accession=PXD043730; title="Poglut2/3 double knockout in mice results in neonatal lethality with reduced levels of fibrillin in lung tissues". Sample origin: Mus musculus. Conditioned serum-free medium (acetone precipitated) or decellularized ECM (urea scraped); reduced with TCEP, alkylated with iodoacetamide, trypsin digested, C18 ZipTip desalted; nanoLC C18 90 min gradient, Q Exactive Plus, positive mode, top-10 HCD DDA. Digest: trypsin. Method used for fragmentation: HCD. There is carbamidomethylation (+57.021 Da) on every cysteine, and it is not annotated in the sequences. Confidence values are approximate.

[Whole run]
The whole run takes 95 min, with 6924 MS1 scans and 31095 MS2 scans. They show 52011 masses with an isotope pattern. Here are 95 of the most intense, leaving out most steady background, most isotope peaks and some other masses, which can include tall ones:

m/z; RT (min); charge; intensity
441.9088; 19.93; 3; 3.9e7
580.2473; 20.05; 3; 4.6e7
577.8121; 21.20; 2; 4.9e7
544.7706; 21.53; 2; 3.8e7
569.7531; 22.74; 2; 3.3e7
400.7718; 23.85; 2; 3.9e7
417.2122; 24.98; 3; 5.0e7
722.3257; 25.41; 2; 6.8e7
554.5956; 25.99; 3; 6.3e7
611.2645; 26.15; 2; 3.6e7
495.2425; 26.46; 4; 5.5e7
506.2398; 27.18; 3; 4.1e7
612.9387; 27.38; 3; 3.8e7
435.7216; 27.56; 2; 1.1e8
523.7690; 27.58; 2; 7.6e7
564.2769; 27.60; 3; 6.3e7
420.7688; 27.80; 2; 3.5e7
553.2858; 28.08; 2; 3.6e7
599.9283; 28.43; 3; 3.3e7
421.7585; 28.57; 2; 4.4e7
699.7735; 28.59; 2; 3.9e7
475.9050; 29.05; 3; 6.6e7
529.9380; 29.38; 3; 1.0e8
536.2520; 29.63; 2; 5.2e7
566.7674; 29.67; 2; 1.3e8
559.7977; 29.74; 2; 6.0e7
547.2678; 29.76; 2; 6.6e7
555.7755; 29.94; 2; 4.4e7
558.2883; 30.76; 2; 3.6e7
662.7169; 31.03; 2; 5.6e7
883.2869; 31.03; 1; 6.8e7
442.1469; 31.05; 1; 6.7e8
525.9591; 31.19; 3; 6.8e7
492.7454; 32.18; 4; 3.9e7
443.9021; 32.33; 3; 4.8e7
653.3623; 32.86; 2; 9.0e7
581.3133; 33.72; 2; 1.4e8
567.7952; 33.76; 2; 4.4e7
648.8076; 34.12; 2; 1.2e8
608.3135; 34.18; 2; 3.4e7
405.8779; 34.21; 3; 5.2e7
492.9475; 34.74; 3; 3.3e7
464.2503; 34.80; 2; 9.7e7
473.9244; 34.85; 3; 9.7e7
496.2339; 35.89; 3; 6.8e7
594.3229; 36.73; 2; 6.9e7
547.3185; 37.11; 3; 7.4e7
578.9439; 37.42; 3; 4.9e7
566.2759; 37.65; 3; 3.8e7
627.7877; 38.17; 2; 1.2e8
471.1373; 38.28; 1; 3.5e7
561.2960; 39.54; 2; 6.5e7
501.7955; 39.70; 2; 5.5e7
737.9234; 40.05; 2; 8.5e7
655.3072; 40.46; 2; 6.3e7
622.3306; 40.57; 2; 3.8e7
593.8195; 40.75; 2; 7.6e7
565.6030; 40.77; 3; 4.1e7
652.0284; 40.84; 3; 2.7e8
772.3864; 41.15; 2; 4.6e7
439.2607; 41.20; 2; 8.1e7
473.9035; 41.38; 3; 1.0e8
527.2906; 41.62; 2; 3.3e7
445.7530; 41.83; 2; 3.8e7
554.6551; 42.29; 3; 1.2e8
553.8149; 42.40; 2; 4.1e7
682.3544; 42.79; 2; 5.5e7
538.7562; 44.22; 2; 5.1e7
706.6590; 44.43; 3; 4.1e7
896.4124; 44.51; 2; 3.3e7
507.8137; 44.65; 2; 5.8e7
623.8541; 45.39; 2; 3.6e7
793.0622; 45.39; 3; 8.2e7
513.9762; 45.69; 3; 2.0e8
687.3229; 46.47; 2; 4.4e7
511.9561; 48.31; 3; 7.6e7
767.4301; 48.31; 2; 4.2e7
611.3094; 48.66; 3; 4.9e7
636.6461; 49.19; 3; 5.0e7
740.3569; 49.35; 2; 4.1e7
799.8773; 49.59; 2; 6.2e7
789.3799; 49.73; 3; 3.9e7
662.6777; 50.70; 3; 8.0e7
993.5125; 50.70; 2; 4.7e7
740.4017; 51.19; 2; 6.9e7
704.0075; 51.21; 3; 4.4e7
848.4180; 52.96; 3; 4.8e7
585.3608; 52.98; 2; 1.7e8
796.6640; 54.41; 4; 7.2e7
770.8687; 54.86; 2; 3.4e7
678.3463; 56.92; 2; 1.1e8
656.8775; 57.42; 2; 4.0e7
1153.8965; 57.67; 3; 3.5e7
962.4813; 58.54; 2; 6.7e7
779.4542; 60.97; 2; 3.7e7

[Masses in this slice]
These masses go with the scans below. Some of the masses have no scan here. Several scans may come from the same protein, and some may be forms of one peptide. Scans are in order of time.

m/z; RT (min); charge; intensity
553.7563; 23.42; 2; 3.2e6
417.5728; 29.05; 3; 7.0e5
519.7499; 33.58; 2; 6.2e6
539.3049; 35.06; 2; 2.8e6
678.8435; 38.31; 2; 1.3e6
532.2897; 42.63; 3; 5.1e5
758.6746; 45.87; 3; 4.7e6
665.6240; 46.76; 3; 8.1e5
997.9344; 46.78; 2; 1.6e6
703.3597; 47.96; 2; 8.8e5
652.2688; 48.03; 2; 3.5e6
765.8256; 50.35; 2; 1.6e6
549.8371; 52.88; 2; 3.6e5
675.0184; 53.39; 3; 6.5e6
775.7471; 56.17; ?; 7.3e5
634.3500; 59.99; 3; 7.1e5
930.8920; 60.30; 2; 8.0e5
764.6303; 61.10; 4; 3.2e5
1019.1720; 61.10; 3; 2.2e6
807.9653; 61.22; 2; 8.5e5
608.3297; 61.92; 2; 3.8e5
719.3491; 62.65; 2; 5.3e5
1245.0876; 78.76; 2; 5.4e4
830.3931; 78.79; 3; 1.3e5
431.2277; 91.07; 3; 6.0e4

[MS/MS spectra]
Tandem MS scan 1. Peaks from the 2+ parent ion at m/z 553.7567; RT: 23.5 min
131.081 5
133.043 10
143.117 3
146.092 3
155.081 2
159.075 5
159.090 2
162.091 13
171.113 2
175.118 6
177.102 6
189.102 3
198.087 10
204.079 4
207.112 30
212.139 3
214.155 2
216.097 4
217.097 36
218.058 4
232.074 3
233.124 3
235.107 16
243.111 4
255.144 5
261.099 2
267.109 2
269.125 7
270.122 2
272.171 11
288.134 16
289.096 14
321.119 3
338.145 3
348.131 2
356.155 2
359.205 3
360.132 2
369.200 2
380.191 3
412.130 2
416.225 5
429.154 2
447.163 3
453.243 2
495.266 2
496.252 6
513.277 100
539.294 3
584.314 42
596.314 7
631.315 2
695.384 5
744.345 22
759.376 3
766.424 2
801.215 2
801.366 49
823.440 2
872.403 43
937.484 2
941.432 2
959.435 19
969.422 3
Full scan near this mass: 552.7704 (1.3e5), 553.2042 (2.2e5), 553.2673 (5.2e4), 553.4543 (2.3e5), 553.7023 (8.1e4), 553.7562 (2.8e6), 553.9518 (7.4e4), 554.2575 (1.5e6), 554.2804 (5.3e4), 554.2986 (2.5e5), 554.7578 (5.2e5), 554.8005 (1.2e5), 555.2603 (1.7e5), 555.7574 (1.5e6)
Matched peaks:
ion	m/z
y1 +R	175.118
y2 +P	272.171
y3 +S	359.205
y4 +G	416.225
y5 +P	513.277
y6 +A	584.314
y7 +C	744.345
y8 +G	801.366
y9 +A	872.403
y10 +S	959.435
b2 +FS	235.107
y2-NH3	255.144
y5-H2O	495.266
y5-NH3	496.252
y10-H2O	941.432
b2-H2O	217.097
b3-H2O	288.134
a2	207.112
internal SA-CO	131.081
internal PG	155.081
internal SA	159.075
internal SAG-H2O	198.087
internal CA-CO	204.079
internal SAG	216.097
internal GC	218.058
internal CA	232.074
internal AGC	289.096
internal AGCA	360.132
imm(C(cam))	133.043
Possible sequences:
1) FSAGCAPGSPR: 99%
Source protein: Serotransferrin (TF, Q29443, Bos taurus), a common contaminant

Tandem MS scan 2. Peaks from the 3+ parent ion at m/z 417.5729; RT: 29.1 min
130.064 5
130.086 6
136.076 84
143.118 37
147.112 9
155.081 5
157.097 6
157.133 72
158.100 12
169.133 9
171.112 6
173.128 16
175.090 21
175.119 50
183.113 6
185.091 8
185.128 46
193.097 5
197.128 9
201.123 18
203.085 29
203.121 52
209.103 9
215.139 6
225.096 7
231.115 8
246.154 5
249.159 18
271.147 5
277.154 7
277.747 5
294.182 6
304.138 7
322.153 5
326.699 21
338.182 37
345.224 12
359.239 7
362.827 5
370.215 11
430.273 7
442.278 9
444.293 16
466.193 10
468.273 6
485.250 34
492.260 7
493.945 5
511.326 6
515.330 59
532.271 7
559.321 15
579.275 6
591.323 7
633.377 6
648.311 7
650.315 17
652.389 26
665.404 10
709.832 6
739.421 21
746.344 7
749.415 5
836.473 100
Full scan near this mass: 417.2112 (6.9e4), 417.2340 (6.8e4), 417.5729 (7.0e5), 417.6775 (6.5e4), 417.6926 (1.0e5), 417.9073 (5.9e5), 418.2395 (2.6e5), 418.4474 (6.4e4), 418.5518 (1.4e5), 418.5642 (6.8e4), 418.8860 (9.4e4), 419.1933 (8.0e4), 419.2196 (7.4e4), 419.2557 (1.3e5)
Matched peaks:
ion	m/z
y1 +R	175.119
y2 +A	246.154
y3 +V	345.224
y4 +V	444.293
y5 +A	515.330
y6 +H	652.389
y6++	326.699
y7 +S	739.421
y7++	370.215
y8 +P	836.473
y9++ +V	468.273
b2 +LA	185.128
a2	157.133
internal AV-CO	143.118
internal PS-CO	157.097
internal VP-CO	169.133
internal AV	171.112
internal AM-CO	175.090
internal PS	185.091
internal VP	197.128
internal AM	203.085
internal MV-CO	203.121
internal HA	209.103
internal SH	225.096
internal MV	231.115
internal PSH-H2O	304.138
internal PSH	322.153
internal PSHAV	492.260
internal PSHAVV	591.323
Possible sequences:
1) LAMVPSHAVVAR: 99%
Source protein: Serotransferrin (TF, Q29443, Bos taurus), a common contaminant

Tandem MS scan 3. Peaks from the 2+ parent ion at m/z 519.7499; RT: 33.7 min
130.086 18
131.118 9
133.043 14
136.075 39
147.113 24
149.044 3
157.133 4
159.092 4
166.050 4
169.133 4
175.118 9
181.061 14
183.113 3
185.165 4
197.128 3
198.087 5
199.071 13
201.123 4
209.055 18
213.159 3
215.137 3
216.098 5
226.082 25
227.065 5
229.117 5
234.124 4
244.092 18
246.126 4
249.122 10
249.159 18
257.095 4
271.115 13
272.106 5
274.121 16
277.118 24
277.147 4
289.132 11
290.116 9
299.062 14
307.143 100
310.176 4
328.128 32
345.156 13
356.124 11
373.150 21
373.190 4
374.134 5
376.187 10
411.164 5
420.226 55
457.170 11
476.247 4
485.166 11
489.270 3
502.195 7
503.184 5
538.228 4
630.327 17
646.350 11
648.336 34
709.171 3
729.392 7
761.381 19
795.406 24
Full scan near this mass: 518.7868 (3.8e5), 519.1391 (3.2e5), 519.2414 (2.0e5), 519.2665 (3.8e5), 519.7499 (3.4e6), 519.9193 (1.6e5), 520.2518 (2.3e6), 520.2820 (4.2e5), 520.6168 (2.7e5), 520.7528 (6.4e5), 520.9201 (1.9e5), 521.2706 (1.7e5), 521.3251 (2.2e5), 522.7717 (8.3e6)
Matched peaks:
ion	m/z
y1 +K	147.113
y2 +C	307.143
y3 +L	420.226
y5 +EV	648.336
y6 +F	795.406
b2 +EN	244.092
y1-NH3	130.086
y2-H2O	289.132
y2-NH3	290.116
y5-H2O	630.327
b2-H2O	226.082
b2-NH3	227.065
b3-H2O	373.150
b3-NH3	374.134
b4-H2O	502.195
a2	216.098
internal VL-CO	185.165
internal EV-CO	201.123
internal VL	213.159
internal EV	229.117
internal LC-CO	246.126
internal FE-CO	249.122
internal LC	274.121
internal FE	277.118
internal VLC	373.190
internal FEV	376.187
internal FEVL	489.270
imm(C(cam))	133.043
Possible sequences:
1) ENFEVLCK: 99%
Source protein: Serotransferrin (TF, Q29443, Bos taurus), a common contaminant

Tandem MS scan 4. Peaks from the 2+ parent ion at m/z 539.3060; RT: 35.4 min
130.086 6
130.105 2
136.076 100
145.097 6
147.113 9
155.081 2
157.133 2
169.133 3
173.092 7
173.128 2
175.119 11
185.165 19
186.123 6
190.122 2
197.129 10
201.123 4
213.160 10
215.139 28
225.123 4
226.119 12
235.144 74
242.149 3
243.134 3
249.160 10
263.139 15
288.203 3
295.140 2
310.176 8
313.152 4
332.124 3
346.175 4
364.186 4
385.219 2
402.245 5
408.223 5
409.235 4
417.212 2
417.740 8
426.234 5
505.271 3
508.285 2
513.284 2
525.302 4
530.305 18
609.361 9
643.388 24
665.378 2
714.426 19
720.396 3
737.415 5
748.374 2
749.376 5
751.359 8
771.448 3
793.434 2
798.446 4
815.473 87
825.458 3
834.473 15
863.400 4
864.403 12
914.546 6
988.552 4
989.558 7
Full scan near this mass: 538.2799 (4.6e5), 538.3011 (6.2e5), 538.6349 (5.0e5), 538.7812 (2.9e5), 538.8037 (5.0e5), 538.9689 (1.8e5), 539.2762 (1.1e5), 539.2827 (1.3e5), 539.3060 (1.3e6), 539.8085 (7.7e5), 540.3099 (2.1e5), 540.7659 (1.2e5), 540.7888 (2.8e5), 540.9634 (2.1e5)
Matched peaks:
ion	m/z
y1 +R	175.119
y2 +L	288.203
y3 +N	402.245
y4 +Q	530.305
y5 +L	643.388
y6 +A	714.426
y7 +T	815.473
y8 +V	914.546
b2 +YV	263.139
b3 +T	364.186
y3-NH3	385.219
y7-NH3	798.446
b3-H2O	346.175
b4-H2O	417.212
a2	235.144
internal TA-CO	145.097
internal TA-H2O	155.081
internal TA	173.092
internal VT-CO	173.128
internal VT	201.123
internal LQ	242.149
imm(Y)	136.076
Possible sequences:
1) YVTALQNLR: 99%
Source protein: Serotransferrin (TF, Q29443, Bos taurus), a common contaminant

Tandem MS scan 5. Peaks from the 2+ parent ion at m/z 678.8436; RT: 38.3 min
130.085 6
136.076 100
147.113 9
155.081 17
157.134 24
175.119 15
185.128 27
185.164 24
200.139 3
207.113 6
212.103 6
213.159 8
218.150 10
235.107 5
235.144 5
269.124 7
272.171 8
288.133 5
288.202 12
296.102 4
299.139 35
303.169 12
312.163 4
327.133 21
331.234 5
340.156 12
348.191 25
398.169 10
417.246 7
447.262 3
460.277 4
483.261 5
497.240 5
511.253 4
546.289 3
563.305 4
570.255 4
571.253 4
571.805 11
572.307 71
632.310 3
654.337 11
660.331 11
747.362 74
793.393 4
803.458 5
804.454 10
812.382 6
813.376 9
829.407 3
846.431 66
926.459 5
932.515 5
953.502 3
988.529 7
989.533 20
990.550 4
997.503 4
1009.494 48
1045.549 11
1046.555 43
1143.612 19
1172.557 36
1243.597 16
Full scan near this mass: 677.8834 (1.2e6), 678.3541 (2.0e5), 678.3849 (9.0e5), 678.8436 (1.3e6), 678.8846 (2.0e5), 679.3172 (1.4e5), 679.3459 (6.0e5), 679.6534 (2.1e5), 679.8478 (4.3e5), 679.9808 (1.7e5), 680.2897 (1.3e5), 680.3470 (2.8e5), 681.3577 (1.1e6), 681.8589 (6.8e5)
Matched peaks:
ion	m/z
y1 +R	175.119
y2 +L	288.202
y3 +E	417.246
y4 +E	546.289
y5 +N	660.331
y6 +S	747.362
y7 +V	846.431
y8 +Y	1009.494
y9 +Y	1172.557
y10 +A	1243.597
b2 +IA	185.128
b3 +Y	348.191
b4 +Y	511.253
y7-NH3	829.407
b7-H2O	793.393
a2	157.134
a4	483.261
internal AY-CO	207.113
internal AY	235.107
internal YY-CO	299.139
internal YY	327.133
internal AYY	398.169
internal AYYV	497.240
imm(Y)	136.076
Possible sequences:
1) IAYYVSNEELR: 99%
Source protein: Elongation factor 1-gamma (Eef1g, Q9D8N0)

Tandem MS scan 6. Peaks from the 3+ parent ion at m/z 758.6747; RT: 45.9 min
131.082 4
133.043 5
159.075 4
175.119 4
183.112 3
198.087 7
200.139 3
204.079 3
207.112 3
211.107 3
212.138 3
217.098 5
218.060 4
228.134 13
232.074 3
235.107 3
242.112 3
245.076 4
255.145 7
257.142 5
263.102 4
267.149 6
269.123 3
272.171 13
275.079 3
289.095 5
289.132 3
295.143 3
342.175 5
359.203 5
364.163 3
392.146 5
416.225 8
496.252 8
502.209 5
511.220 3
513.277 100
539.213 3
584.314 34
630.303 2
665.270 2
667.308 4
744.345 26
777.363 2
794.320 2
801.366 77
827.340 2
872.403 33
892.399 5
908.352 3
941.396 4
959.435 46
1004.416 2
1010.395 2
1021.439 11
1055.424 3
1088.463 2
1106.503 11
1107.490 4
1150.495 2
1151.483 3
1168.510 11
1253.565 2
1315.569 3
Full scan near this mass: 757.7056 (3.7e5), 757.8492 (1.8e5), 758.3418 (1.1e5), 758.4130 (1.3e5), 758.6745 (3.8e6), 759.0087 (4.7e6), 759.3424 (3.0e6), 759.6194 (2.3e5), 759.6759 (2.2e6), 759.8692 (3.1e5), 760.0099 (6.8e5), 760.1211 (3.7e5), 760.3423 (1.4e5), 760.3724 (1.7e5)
Relative to scan 1, the neutral mass is about 1167.50 Da heavier. Shared peaks include that scan's y3, y4, y5, y6, y7, y8, y9 and y10.
Matched peaks:
ion	m/z
y1 +R	175.119
y2 +P	272.171
y3 +S	359.203
y4 +G	416.225
y5 +P	513.277
y5++	257.142
y6 +A	584.314
y7 +C	744.345
y8 +G	801.366
y9 +A	872.403
y10 +S	959.435
y11 +F	1106.503
y12 +F	1253.565
b2 +IN	228.134
b3 +N	342.175
b4 +C	502.209
b5 +K	630.303
b6 +F	777.363
b7 +D	892.399
b8 +E	1021.439
b8++	511.220
b9 +F	1168.510
b10 +F	1315.569
y2-NH3	255.145
y5-NH3	496.252
y7-NH3++	364.163
b2-NH3	211.107
b8-NH3	1004.416
b9-H2O	1150.495
b9-NH3	1151.483
a2	200.139
internal SA-CO	131.082
internal SA	159.075
internal CA-CO	204.079
internal FS-CO	207.112
internal FS-H2O	217.098
internal GC	218.060
internal CA	232.074
internal FS	235.107
internal PGS	242.112
internal DE	245.076
internal FD	263.102
internal FF-CO	267.149
internal NC	275.079
internal AGC	289.095
internal CK	289.132
internal FF	295.143
internal FDE	392.146
internal FDEF	539.213
imm(C(cam))	133.043
Possible sequences:
1) INNCKFDEFFSAGCAPGSPR: 99%
Source protein: Serotransferrin (TF, Q29443, Bos taurus), a common contaminant

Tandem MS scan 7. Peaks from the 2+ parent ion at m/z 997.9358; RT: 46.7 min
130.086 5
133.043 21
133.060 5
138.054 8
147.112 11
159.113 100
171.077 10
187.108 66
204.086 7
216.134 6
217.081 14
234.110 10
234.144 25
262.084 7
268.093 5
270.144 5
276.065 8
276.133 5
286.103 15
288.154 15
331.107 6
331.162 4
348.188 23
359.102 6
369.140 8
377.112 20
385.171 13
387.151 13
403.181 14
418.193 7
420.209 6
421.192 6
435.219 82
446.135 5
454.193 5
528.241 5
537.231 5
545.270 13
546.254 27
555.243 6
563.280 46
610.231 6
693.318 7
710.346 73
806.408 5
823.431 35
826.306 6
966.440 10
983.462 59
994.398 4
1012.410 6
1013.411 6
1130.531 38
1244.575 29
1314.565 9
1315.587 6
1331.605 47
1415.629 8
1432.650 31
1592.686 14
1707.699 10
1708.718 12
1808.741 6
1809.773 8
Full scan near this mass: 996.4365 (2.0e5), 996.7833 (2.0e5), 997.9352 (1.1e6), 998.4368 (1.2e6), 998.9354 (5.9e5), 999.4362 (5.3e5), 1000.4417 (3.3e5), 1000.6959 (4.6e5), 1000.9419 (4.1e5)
Matched peaks:
ion	m/z
y1 +K	147.112
y2 +S	234.144
y3 +N	348.188
y4 +S	435.219
y5 +Q	563.280
y6 +F	710.346
y7 +L	823.431
y8 +C	983.462
y9 +F	1130.531
y10 +N	1244.575
y11 +S	1331.605
y12 +T	1432.650
y13 +C	1592.686
y14 +D	1707.699
y15 +T	1808.741
b2 +SV	187.108
b3 +T	288.154
b4 +D	403.181
b9	1012.410
y1-NH3	130.086
y2-H2O	216.134
y3-NH3	331.162
y4-NH3	418.193
y5-H2O	545.270
y5-NH3	546.254
y6-NH3	693.318
y7-NH3	806.408
y8-NH3	966.440
y11-NH3	1314.565
y12-NH3	1415.629
b3-H2O	270.144
b4-H2O	385.171
b9-H2O	994.398
a2	159.113
internal TD	217.081
internal CT	262.084
internal DC	276.065
internal FQ	276.133
internal TDC-H2O	359.102
internal TDC	377.112
internal FCL	421.192
imm(C(cam))	133.043
b9 isotope	1013.411
Possible sequences:
1) SVTDCTSNFCLFQSNSK: 99%
Source protein: Serotransferrin (TF, Q29443, Bos taurus), a common contaminant

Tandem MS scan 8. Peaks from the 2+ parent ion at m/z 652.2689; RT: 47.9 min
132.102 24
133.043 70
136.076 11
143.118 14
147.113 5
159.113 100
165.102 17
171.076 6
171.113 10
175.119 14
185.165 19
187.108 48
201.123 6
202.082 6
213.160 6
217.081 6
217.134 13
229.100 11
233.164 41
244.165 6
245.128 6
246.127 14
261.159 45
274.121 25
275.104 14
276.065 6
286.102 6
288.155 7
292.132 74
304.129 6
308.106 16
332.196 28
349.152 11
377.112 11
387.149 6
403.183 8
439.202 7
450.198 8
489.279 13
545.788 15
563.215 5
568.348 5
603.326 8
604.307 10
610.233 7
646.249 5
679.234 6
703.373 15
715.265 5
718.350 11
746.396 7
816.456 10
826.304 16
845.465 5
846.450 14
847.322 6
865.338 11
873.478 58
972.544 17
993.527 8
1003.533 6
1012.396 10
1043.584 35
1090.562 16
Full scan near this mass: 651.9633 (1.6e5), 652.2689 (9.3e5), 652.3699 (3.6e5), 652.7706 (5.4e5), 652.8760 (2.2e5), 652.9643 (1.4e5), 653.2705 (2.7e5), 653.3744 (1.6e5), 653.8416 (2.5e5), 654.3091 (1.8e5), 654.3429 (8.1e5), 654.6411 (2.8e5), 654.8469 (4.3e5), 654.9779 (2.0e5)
Against scan 7, the neutral mass is about 691.33 Da lighter. The peaks in common include that scan's b2, b3, b4 and b9. Shifted by that mass: that scan's y7 to 132.102 (y1 here), y8 to 292.132 (y2 here), y9 to 439.202 (y3 here).
Matched peaks:
ion	m/z
y1 +L	132.102
y2 +C	292.132
y3 +F	439.202
b2 +SV	187.108
b3 +T	288.155
b4 +D	403.183
b5 +C	563.215
b8 +TSN	865.338
b9 +F	1012.396
y2-H2O	274.121
b6-H2O	646.249
b8-H2O	847.322
a2	159.113
internal SNF	349.152
internal TDC	377.112
internal TSNF	450.198
imm(C(cam))	133.043
Possible sequences:
1) SVTDCTSNFCL: 99%
Source protein: Serotransferrin (TF, Q29443, Bos taurus), a common contaminant

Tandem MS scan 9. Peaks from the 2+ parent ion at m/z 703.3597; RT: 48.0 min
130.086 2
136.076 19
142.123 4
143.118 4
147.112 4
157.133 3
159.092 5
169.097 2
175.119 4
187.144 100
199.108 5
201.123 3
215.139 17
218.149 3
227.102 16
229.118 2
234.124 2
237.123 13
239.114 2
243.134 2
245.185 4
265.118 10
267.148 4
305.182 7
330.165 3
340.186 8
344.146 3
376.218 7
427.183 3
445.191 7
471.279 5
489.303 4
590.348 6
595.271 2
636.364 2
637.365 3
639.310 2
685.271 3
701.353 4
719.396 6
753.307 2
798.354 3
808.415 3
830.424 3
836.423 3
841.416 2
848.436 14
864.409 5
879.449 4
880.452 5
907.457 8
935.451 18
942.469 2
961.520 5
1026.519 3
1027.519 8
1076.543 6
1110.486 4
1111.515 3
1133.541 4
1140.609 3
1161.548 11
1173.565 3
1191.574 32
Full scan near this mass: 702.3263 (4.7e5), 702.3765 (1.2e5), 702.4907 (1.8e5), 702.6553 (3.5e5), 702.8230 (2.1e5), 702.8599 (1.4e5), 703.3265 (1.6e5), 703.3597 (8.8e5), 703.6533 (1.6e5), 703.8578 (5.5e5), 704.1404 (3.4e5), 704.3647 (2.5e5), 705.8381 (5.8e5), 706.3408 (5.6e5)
Matched peaks:
ion	m/z
y1 +K	147.112
y2 +A	218.149
y3 +S	305.182
y4 +A	376.218
y5 +L	489.303
y6 +T	590.348
y7 +E	719.396
y8 +E	848.436
y9 +L	961.520
y10 +D	1076.543
y11 +D	1191.574
b2 +TI	215.139
b3 +D	330.165
b4 +D	445.191
y1-NH3	130.086
y2-NH3	201.123
y8-H2O	830.424
y11-H2O	1173.565
b4-H2O	427.183
b7-H2O	798.354
a2	187.144
internal ID	229.118
internal LE	243.134
internal IDD	344.146
Possible sequences:
1) TIDDLEETLASAK: 99%
Source protein: Isoform 2 of Tropomyosin beta chain (Tpm2, P58774-2)

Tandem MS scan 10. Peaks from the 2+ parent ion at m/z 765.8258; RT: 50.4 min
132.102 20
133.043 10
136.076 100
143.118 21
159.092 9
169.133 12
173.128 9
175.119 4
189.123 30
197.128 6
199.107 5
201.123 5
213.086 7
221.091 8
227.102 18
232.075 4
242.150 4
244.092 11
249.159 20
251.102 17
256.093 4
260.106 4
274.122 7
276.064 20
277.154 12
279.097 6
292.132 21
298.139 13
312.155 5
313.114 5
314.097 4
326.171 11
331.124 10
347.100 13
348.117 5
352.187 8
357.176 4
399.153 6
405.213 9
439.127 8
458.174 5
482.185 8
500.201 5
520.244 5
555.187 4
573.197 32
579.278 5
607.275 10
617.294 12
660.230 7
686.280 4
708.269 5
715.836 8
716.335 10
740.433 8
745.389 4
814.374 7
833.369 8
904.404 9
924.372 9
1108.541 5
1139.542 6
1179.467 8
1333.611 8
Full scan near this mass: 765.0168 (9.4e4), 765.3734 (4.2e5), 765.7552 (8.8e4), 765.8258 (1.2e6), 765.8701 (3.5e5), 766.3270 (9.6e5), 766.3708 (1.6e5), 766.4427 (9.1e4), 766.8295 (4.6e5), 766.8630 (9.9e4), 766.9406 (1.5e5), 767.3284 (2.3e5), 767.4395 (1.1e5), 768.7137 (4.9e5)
Matched peaks:
ion	m/z
y1 +L	132.102
y2 +G	189.123
y3 +Y	352.187
y8	924.372
b2 +YL	277.154
b3 +Q	405.213
b4 +D	520.244
b5 +S	607.275
b7 +PE	833.369
b8 +A	904.404
b10 +CD	1179.467
a2	249.159
a5	579.278
internal PEA	298.139
internal QDS-H2O	313.114
internal QDS	331.124
internal ACD	347.100
internal LQD	357.176
internal CDY	439.127
internal PEAC	458.174
internal PEACD	573.197
imm(C(cam))	133.043
imm(Y)	136.076
Possible sequences:
1) YLQDSPEACDYGL: 99%
Source protein: Glutathione S-transferase omega-1 (Gsto1, O09131)

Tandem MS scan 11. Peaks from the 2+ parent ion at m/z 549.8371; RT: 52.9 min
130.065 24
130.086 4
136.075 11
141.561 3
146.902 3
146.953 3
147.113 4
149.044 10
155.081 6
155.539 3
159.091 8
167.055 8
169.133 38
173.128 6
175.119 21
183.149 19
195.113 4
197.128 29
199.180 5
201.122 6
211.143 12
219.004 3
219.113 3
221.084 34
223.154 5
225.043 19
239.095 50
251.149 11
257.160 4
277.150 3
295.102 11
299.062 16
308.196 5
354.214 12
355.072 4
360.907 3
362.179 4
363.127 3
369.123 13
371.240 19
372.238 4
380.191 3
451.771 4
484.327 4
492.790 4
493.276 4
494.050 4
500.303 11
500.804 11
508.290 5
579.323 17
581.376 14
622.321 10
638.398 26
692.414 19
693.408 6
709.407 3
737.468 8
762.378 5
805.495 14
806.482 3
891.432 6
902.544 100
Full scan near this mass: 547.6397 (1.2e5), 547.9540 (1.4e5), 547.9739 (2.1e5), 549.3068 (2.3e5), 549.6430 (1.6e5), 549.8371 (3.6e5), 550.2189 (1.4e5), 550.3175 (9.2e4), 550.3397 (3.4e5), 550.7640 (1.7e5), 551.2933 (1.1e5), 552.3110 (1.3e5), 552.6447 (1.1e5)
Matched peaks:
ion	m/z
y1 +R	175.119
y4 +SFV	508.290
y5 +A	579.323
y6 +I	692.414
y7 +L	805.495
y8 +P	902.544
y8++	451.771
y9++ +P	500.303
b2 +VP	197.128
y2-NH3	257.160
a2	169.133
internal PPL	308.196
y9++ isotope	500.804
Possible sequences:
1) VPPLIASFVR: 99%
Source protein: Glutathione S-transferase omega-1 (Gsto1, O09131)

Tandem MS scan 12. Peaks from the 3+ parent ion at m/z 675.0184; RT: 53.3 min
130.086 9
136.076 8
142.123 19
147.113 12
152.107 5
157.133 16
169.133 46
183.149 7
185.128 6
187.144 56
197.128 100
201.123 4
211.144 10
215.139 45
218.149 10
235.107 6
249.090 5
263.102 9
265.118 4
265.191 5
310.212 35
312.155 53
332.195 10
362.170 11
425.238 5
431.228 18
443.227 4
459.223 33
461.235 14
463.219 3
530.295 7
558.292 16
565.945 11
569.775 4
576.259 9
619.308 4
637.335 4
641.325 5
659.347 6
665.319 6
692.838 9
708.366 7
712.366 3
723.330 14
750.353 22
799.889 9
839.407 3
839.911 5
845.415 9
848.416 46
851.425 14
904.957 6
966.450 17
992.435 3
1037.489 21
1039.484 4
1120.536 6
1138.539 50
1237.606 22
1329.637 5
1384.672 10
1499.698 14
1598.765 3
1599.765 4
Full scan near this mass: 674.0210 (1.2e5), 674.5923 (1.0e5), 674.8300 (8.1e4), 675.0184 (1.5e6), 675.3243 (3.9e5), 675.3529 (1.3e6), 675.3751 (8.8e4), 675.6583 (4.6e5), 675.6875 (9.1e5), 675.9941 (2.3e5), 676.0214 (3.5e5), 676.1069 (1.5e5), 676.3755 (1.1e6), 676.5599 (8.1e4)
Matched peaks:
ion	m/z
y1 +K	147.113
y2 +A	218.149
y3 +N	332.195
y4 +E	461.235
y5 +D	576.259
y6 +F	723.330
y6++	362.170
y7 +K	851.425
y8 +D	966.450
y9 +A	1037.489
y10 +T	1138.539
y10++	569.775
y11 +V	1237.606
y11++	619.308
y12 +F	1384.672
y12++	692.838
y13 +D	1499.698
y13++	750.353
y14 +V	1598.765
y14++	799.889
y15++ +P	848.416
y15+++	565.945
y16++ +L	904.957
b2 +IT	215.139
y1-NH3	130.086
y2-NH3	201.123
y4-H2O	443.227
y10-H2O	1120.536
y15-H2O++	839.407
b2-H2O	197.128
b3-H2O	310.212
a2	187.144
internal LP-CO	183.149
internal LP	211.144
internal DF-CO	235.107
internal DF	263.102
internal PVD	312.155
internal LPVD	425.238
internal PVDF	459.223
internal DFVT	463.219
internal PVDFV	558.292
y15-H2O++ isotope	839.911
y14 isotope	1599.765
Possible sequences:
1) ITLPVDFVTADKFDENAK: 99%
Source protein: Phosphoglycerate kinase 1 (Pgk1, P09411)

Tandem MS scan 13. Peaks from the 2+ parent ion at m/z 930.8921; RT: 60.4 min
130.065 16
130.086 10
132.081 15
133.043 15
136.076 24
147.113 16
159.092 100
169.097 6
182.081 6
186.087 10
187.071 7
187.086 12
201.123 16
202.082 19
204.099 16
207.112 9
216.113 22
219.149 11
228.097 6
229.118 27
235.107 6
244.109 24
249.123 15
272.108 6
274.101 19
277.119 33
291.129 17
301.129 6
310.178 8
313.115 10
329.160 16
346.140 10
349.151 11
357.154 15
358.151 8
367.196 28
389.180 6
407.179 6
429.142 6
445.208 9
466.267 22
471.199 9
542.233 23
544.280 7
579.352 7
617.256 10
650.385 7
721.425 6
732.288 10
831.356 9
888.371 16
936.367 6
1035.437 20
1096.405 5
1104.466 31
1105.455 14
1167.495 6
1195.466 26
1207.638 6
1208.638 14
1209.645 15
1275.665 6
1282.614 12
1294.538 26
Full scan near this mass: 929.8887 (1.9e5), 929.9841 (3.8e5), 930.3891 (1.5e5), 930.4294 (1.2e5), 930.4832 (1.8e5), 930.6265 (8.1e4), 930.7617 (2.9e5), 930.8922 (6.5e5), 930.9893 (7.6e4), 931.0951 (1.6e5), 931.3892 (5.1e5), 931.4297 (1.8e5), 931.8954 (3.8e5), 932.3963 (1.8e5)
Matched peaks:
ion	m/z
y2 +NA	204.099
y3 +S	291.129
b5	544.280
b8 +GDD	831.356
b9 +G	888.371
b10 +F	1035.437
b11 +C	1195.466
b12 +V	1294.538
y2-H2O	186.087
y2-NH3	187.071
y3-NH3	274.101
imm(C(cam))	133.043
Possible sequences:
1) VPAFEGDDGFCVFESNA: 99%
Source protein: Elongation factor 1-gamma (Eef1g, Q9D8N0)

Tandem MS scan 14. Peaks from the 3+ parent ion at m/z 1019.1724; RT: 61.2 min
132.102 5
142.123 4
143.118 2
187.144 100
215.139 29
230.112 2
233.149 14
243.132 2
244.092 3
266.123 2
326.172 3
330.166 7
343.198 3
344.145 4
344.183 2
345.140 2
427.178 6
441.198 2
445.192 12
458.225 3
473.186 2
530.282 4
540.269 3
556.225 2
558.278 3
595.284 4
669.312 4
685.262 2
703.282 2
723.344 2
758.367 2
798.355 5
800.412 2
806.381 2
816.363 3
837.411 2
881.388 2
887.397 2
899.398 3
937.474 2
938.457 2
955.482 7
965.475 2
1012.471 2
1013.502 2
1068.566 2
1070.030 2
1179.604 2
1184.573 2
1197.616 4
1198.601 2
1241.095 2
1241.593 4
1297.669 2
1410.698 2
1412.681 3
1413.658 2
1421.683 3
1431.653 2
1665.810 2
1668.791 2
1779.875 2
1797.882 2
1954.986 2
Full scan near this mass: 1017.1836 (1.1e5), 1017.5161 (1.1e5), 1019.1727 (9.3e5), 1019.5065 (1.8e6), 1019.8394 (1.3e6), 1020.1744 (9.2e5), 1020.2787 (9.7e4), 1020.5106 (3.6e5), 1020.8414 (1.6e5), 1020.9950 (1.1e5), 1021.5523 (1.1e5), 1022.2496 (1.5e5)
Against scan 9, the neutral mass is about 1649.79 Da heavier. Recurring here: scan 9's b2, b3 and b4. Moved by the same mass: scan 9's y3 to 1954.986 (y17 here).
Matched peaks:
ion	m/z
y1 +L	132.102
y2 +T	233.149
y8	955.482
y9 +I	1068.566
y10 +E	1197.616
y12 +NV	1410.698
y14 +EE	1668.791
y17 +SAK	1954.986
y18++ +A	1013.502
y19++ +L	1070.030
b2 +TI	215.139
b3 +D	330.166
b4 +D	445.192
b5 +L	558.278
b7 +EE	816.363
y3-H2O	343.198
y3-NH3	344.183
y4-H2O	458.225
y7-H2O	800.412
y8-H2O	937.474
y8-NH3	938.457
y10-H2O	1179.604
y15-NH3	1779.875
y22-NH3++	1241.095
y23-NH3++	1297.669
y25-NH3++	1412.681
b4-H2O	427.178
b5-H2O	540.269
b6-H2O	669.312
b7-H2O	798.355
b8-H2O	899.398
b9-H2O	1012.471
b12-H2O	1241.593
a2	187.144
a5	530.282
internal QT	230.112
internal LE	243.132
internal EN	244.092
internal HQ	266.123
internal IDD	344.145
internal DQT	345.140
internal DDLE	473.186
Possible sequences:
1) TIDDLEETLASAKEENVEIHQTLDQTL: 99%
Source protein: Isoform 2 of Tropomyosin beta chain (Tpm2, P58774-2)

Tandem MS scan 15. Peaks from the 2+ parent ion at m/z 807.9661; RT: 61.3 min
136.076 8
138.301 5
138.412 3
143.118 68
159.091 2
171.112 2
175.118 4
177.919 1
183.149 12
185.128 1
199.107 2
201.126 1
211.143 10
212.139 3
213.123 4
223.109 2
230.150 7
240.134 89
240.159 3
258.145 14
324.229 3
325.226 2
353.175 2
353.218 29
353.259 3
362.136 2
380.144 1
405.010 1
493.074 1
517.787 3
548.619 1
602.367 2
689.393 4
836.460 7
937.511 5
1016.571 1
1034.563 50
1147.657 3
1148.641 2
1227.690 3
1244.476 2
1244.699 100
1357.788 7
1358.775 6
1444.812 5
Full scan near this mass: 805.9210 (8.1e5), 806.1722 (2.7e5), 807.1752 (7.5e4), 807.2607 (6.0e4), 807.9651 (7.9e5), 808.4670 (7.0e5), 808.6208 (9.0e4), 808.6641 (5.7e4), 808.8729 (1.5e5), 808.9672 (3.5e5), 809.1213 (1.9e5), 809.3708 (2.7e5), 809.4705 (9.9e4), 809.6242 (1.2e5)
Matched peaks: no ion series assigned
Possible sequences: no peptide assigned

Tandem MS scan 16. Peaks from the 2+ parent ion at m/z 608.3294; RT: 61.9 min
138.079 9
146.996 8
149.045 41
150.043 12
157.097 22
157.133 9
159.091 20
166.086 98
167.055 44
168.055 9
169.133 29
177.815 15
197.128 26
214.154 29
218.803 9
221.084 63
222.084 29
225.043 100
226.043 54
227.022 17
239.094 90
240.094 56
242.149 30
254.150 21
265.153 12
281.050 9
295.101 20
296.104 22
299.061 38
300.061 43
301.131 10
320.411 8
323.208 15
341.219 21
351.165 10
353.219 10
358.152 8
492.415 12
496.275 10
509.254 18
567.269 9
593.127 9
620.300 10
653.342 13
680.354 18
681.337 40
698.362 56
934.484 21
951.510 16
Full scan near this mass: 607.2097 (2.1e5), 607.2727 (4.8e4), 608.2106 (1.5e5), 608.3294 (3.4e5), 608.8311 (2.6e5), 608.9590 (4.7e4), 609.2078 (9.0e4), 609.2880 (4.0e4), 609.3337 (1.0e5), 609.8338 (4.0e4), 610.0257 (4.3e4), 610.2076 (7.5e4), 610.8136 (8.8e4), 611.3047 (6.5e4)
Matched peaks:
ion	m/z
y1 +F	166.086
y2 +V	265.153
b2 +QI	242.149
b3 +V	341.219
b6 +WNG	698.362
b9 +PVG	951.510
b3-H2O	323.208
b6-H2O	680.354
b6-NH3	681.337
b9-NH3	934.484
a2	214.154
internal GPV	254.150
internal PVGV	353.219
internal WNG	358.152
imm(W)	159.091
Possible sequences:
1) QIVWNGPVGVF: 99%
Source protein: Phosphoglycerate kinase 1 (Pgk1, P09411)

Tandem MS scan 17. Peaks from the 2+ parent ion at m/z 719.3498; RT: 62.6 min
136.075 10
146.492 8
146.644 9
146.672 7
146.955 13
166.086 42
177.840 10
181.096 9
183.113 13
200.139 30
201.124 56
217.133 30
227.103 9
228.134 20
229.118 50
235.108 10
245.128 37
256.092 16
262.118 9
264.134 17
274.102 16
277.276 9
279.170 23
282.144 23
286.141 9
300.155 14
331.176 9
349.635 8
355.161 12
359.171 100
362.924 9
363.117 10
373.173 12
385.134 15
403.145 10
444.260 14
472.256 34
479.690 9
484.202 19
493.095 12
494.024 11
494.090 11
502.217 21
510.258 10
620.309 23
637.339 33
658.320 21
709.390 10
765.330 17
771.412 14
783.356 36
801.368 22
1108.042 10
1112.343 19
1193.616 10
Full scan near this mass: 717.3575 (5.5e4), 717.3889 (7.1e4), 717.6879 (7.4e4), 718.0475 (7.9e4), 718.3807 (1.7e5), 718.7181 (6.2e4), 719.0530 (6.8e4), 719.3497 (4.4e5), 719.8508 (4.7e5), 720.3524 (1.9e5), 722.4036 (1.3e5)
Matched peaks:
ion	m/z
y1 +F	166.086
y2 +L	279.170
y5 +PFN	637.339
b2 +VE	229.118
b3 +G	286.141
b4 +S	373.173
b5 +E	502.217
b8 +PTT	801.368
y5-NH3	620.309
b4-H2O	355.161
b5-H2O	484.202
b8-H2O	783.356
a2	201.124
internal EGS-H2O	256.092
internal EGS	274.102
internal PTT-H2O	282.144
internal PTT	300.155
internal PFN	359.171
internal EGSE	403.145
internal PFNL	472.256
internal PTTPFN	658.320
Possible sequences:
1) VEGSEPTTPFNLF: 99%
Source protein: Nucleolin (Ncl, P09405)

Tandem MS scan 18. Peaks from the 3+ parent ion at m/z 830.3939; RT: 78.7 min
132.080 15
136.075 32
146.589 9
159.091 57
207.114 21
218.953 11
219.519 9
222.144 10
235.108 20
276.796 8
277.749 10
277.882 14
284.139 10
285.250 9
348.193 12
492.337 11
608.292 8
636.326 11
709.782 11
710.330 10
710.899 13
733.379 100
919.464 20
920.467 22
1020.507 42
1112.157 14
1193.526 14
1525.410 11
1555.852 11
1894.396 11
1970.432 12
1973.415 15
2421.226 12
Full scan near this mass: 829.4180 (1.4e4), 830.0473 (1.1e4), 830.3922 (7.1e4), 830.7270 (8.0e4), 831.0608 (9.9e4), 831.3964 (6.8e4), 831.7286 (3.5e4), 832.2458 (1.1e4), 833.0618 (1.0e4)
Matched peaks:
ion	m/z
y4	636.326
y5 +P	733.379
y6 +W	919.464
y7 +T	1020.507
b2 +SF	235.108
b3 +L	348.193
b12	1193.526
a2	207.114
internal WP	284.139
imm(Y)	136.075
imm(W)	159.091
y6 isotope	920.467
Possible sequences:
1) SFLGGDSPSMVDYLTWPWFQR: 90%
Source protein: Glutathione S-transferase omega-1 (Gsto1, O09131)

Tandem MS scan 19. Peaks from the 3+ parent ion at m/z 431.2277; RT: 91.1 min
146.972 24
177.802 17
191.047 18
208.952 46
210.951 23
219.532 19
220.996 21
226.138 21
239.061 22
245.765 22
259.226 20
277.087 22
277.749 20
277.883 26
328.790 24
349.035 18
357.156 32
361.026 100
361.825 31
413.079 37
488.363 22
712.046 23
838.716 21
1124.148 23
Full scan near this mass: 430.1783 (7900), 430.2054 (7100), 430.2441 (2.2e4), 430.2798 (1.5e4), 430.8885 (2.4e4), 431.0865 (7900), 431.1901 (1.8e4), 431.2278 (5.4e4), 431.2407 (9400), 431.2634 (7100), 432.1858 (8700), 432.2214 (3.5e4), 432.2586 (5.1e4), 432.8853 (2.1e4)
Matched peaks: no ion series assigned
Possible sequences: no confident match

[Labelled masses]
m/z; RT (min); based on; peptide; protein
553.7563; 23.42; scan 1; FSAGCAPGSPR; TF of Bos taurus, a contaminant
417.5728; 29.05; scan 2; LAMVPSHAVVAR; TF of Bos taurus, a contaminant
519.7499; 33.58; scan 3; ENFEVLCK; TF of Bos taurus, a contaminant
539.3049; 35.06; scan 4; YVTALQNLR; TF of Bos taurus, a contaminant
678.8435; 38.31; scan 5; IAYYVSNEELR; Eef1g
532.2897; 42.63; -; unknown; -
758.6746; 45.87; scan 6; INNCKFDEFFSAGCAPGSPR; TF of Bos taurus, a contaminant
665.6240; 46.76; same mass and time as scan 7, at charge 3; SVTDCTSNFCLFQSNSK; TF of Bos taurus, a contaminant
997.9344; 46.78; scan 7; SVTDCTSNFCLFQSNSK; TF of Bos taurus, a contaminant
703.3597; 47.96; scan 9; TIDDLEETLASAK; Tpm2
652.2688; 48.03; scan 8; SVTDCTSNFCL; TF of Bos taurus, a contaminant
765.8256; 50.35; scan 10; YLQDSPEACDYGL; Gsto1
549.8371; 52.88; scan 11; VPPLIASFVR; Gsto1
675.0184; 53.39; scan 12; ITLPVDFVTADKFDENAK; Pgk1
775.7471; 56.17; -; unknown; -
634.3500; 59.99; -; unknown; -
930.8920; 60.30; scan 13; VPAFEGDDGFCVFESNA; Eef1g
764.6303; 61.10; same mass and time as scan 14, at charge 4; TIDDLEETLASAKEENVEIHQTLDQTL; Tpm2
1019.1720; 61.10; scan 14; TIDDLEETLASAKEENVEIHQTLDQTL; Tpm2
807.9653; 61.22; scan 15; unknown; -
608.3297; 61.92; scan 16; QIVWNGPVGVF; Pgk1
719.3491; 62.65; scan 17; VEGSEPTTPFNLF; Ncl
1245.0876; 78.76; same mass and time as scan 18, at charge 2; SFLGGDSPSMVDYLTWPWFQR; Gsto1
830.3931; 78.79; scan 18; SFLGGDSPSMVDYLTWPWFQR; Gsto1
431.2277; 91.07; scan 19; unknown; -

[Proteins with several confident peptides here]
- Scans 1, 2, 3, 4, 6, 7 and 8: 7 peptides of Serotransferrin (TF, Q29443, Bos taurus), a common contaminant. These scans cover residues 266-277, 342-350, 494-513, 583-590 and 637-653 of its 704 residues.
- Scans 5 and 13: 2 peptides of Elongation factor 1-gamma (Eef1g, Q9D8N0). These scans cover residues 58-85 of its 437 residues.
- Scans 9 and 14: 2 peptides of Isoform 2 of Tropomyosin beta chain (Tpm2, P58774-2). These scans cover residues 252-278 of its 284 residues.
- Scans 10, 11 and 18: 3 peptides of Glutathione S-transferase omega-1 (Gsto1, O09131). These scans cover residues 123-132, 162-182 and 228-240 of its 240 residues.
- Scans 12 and 16: 2 peptides of Phosphoglycerate kinase 1 (Pgk1, P09411). These scans cover residues 280-297 and 333-343 of its 417 residues.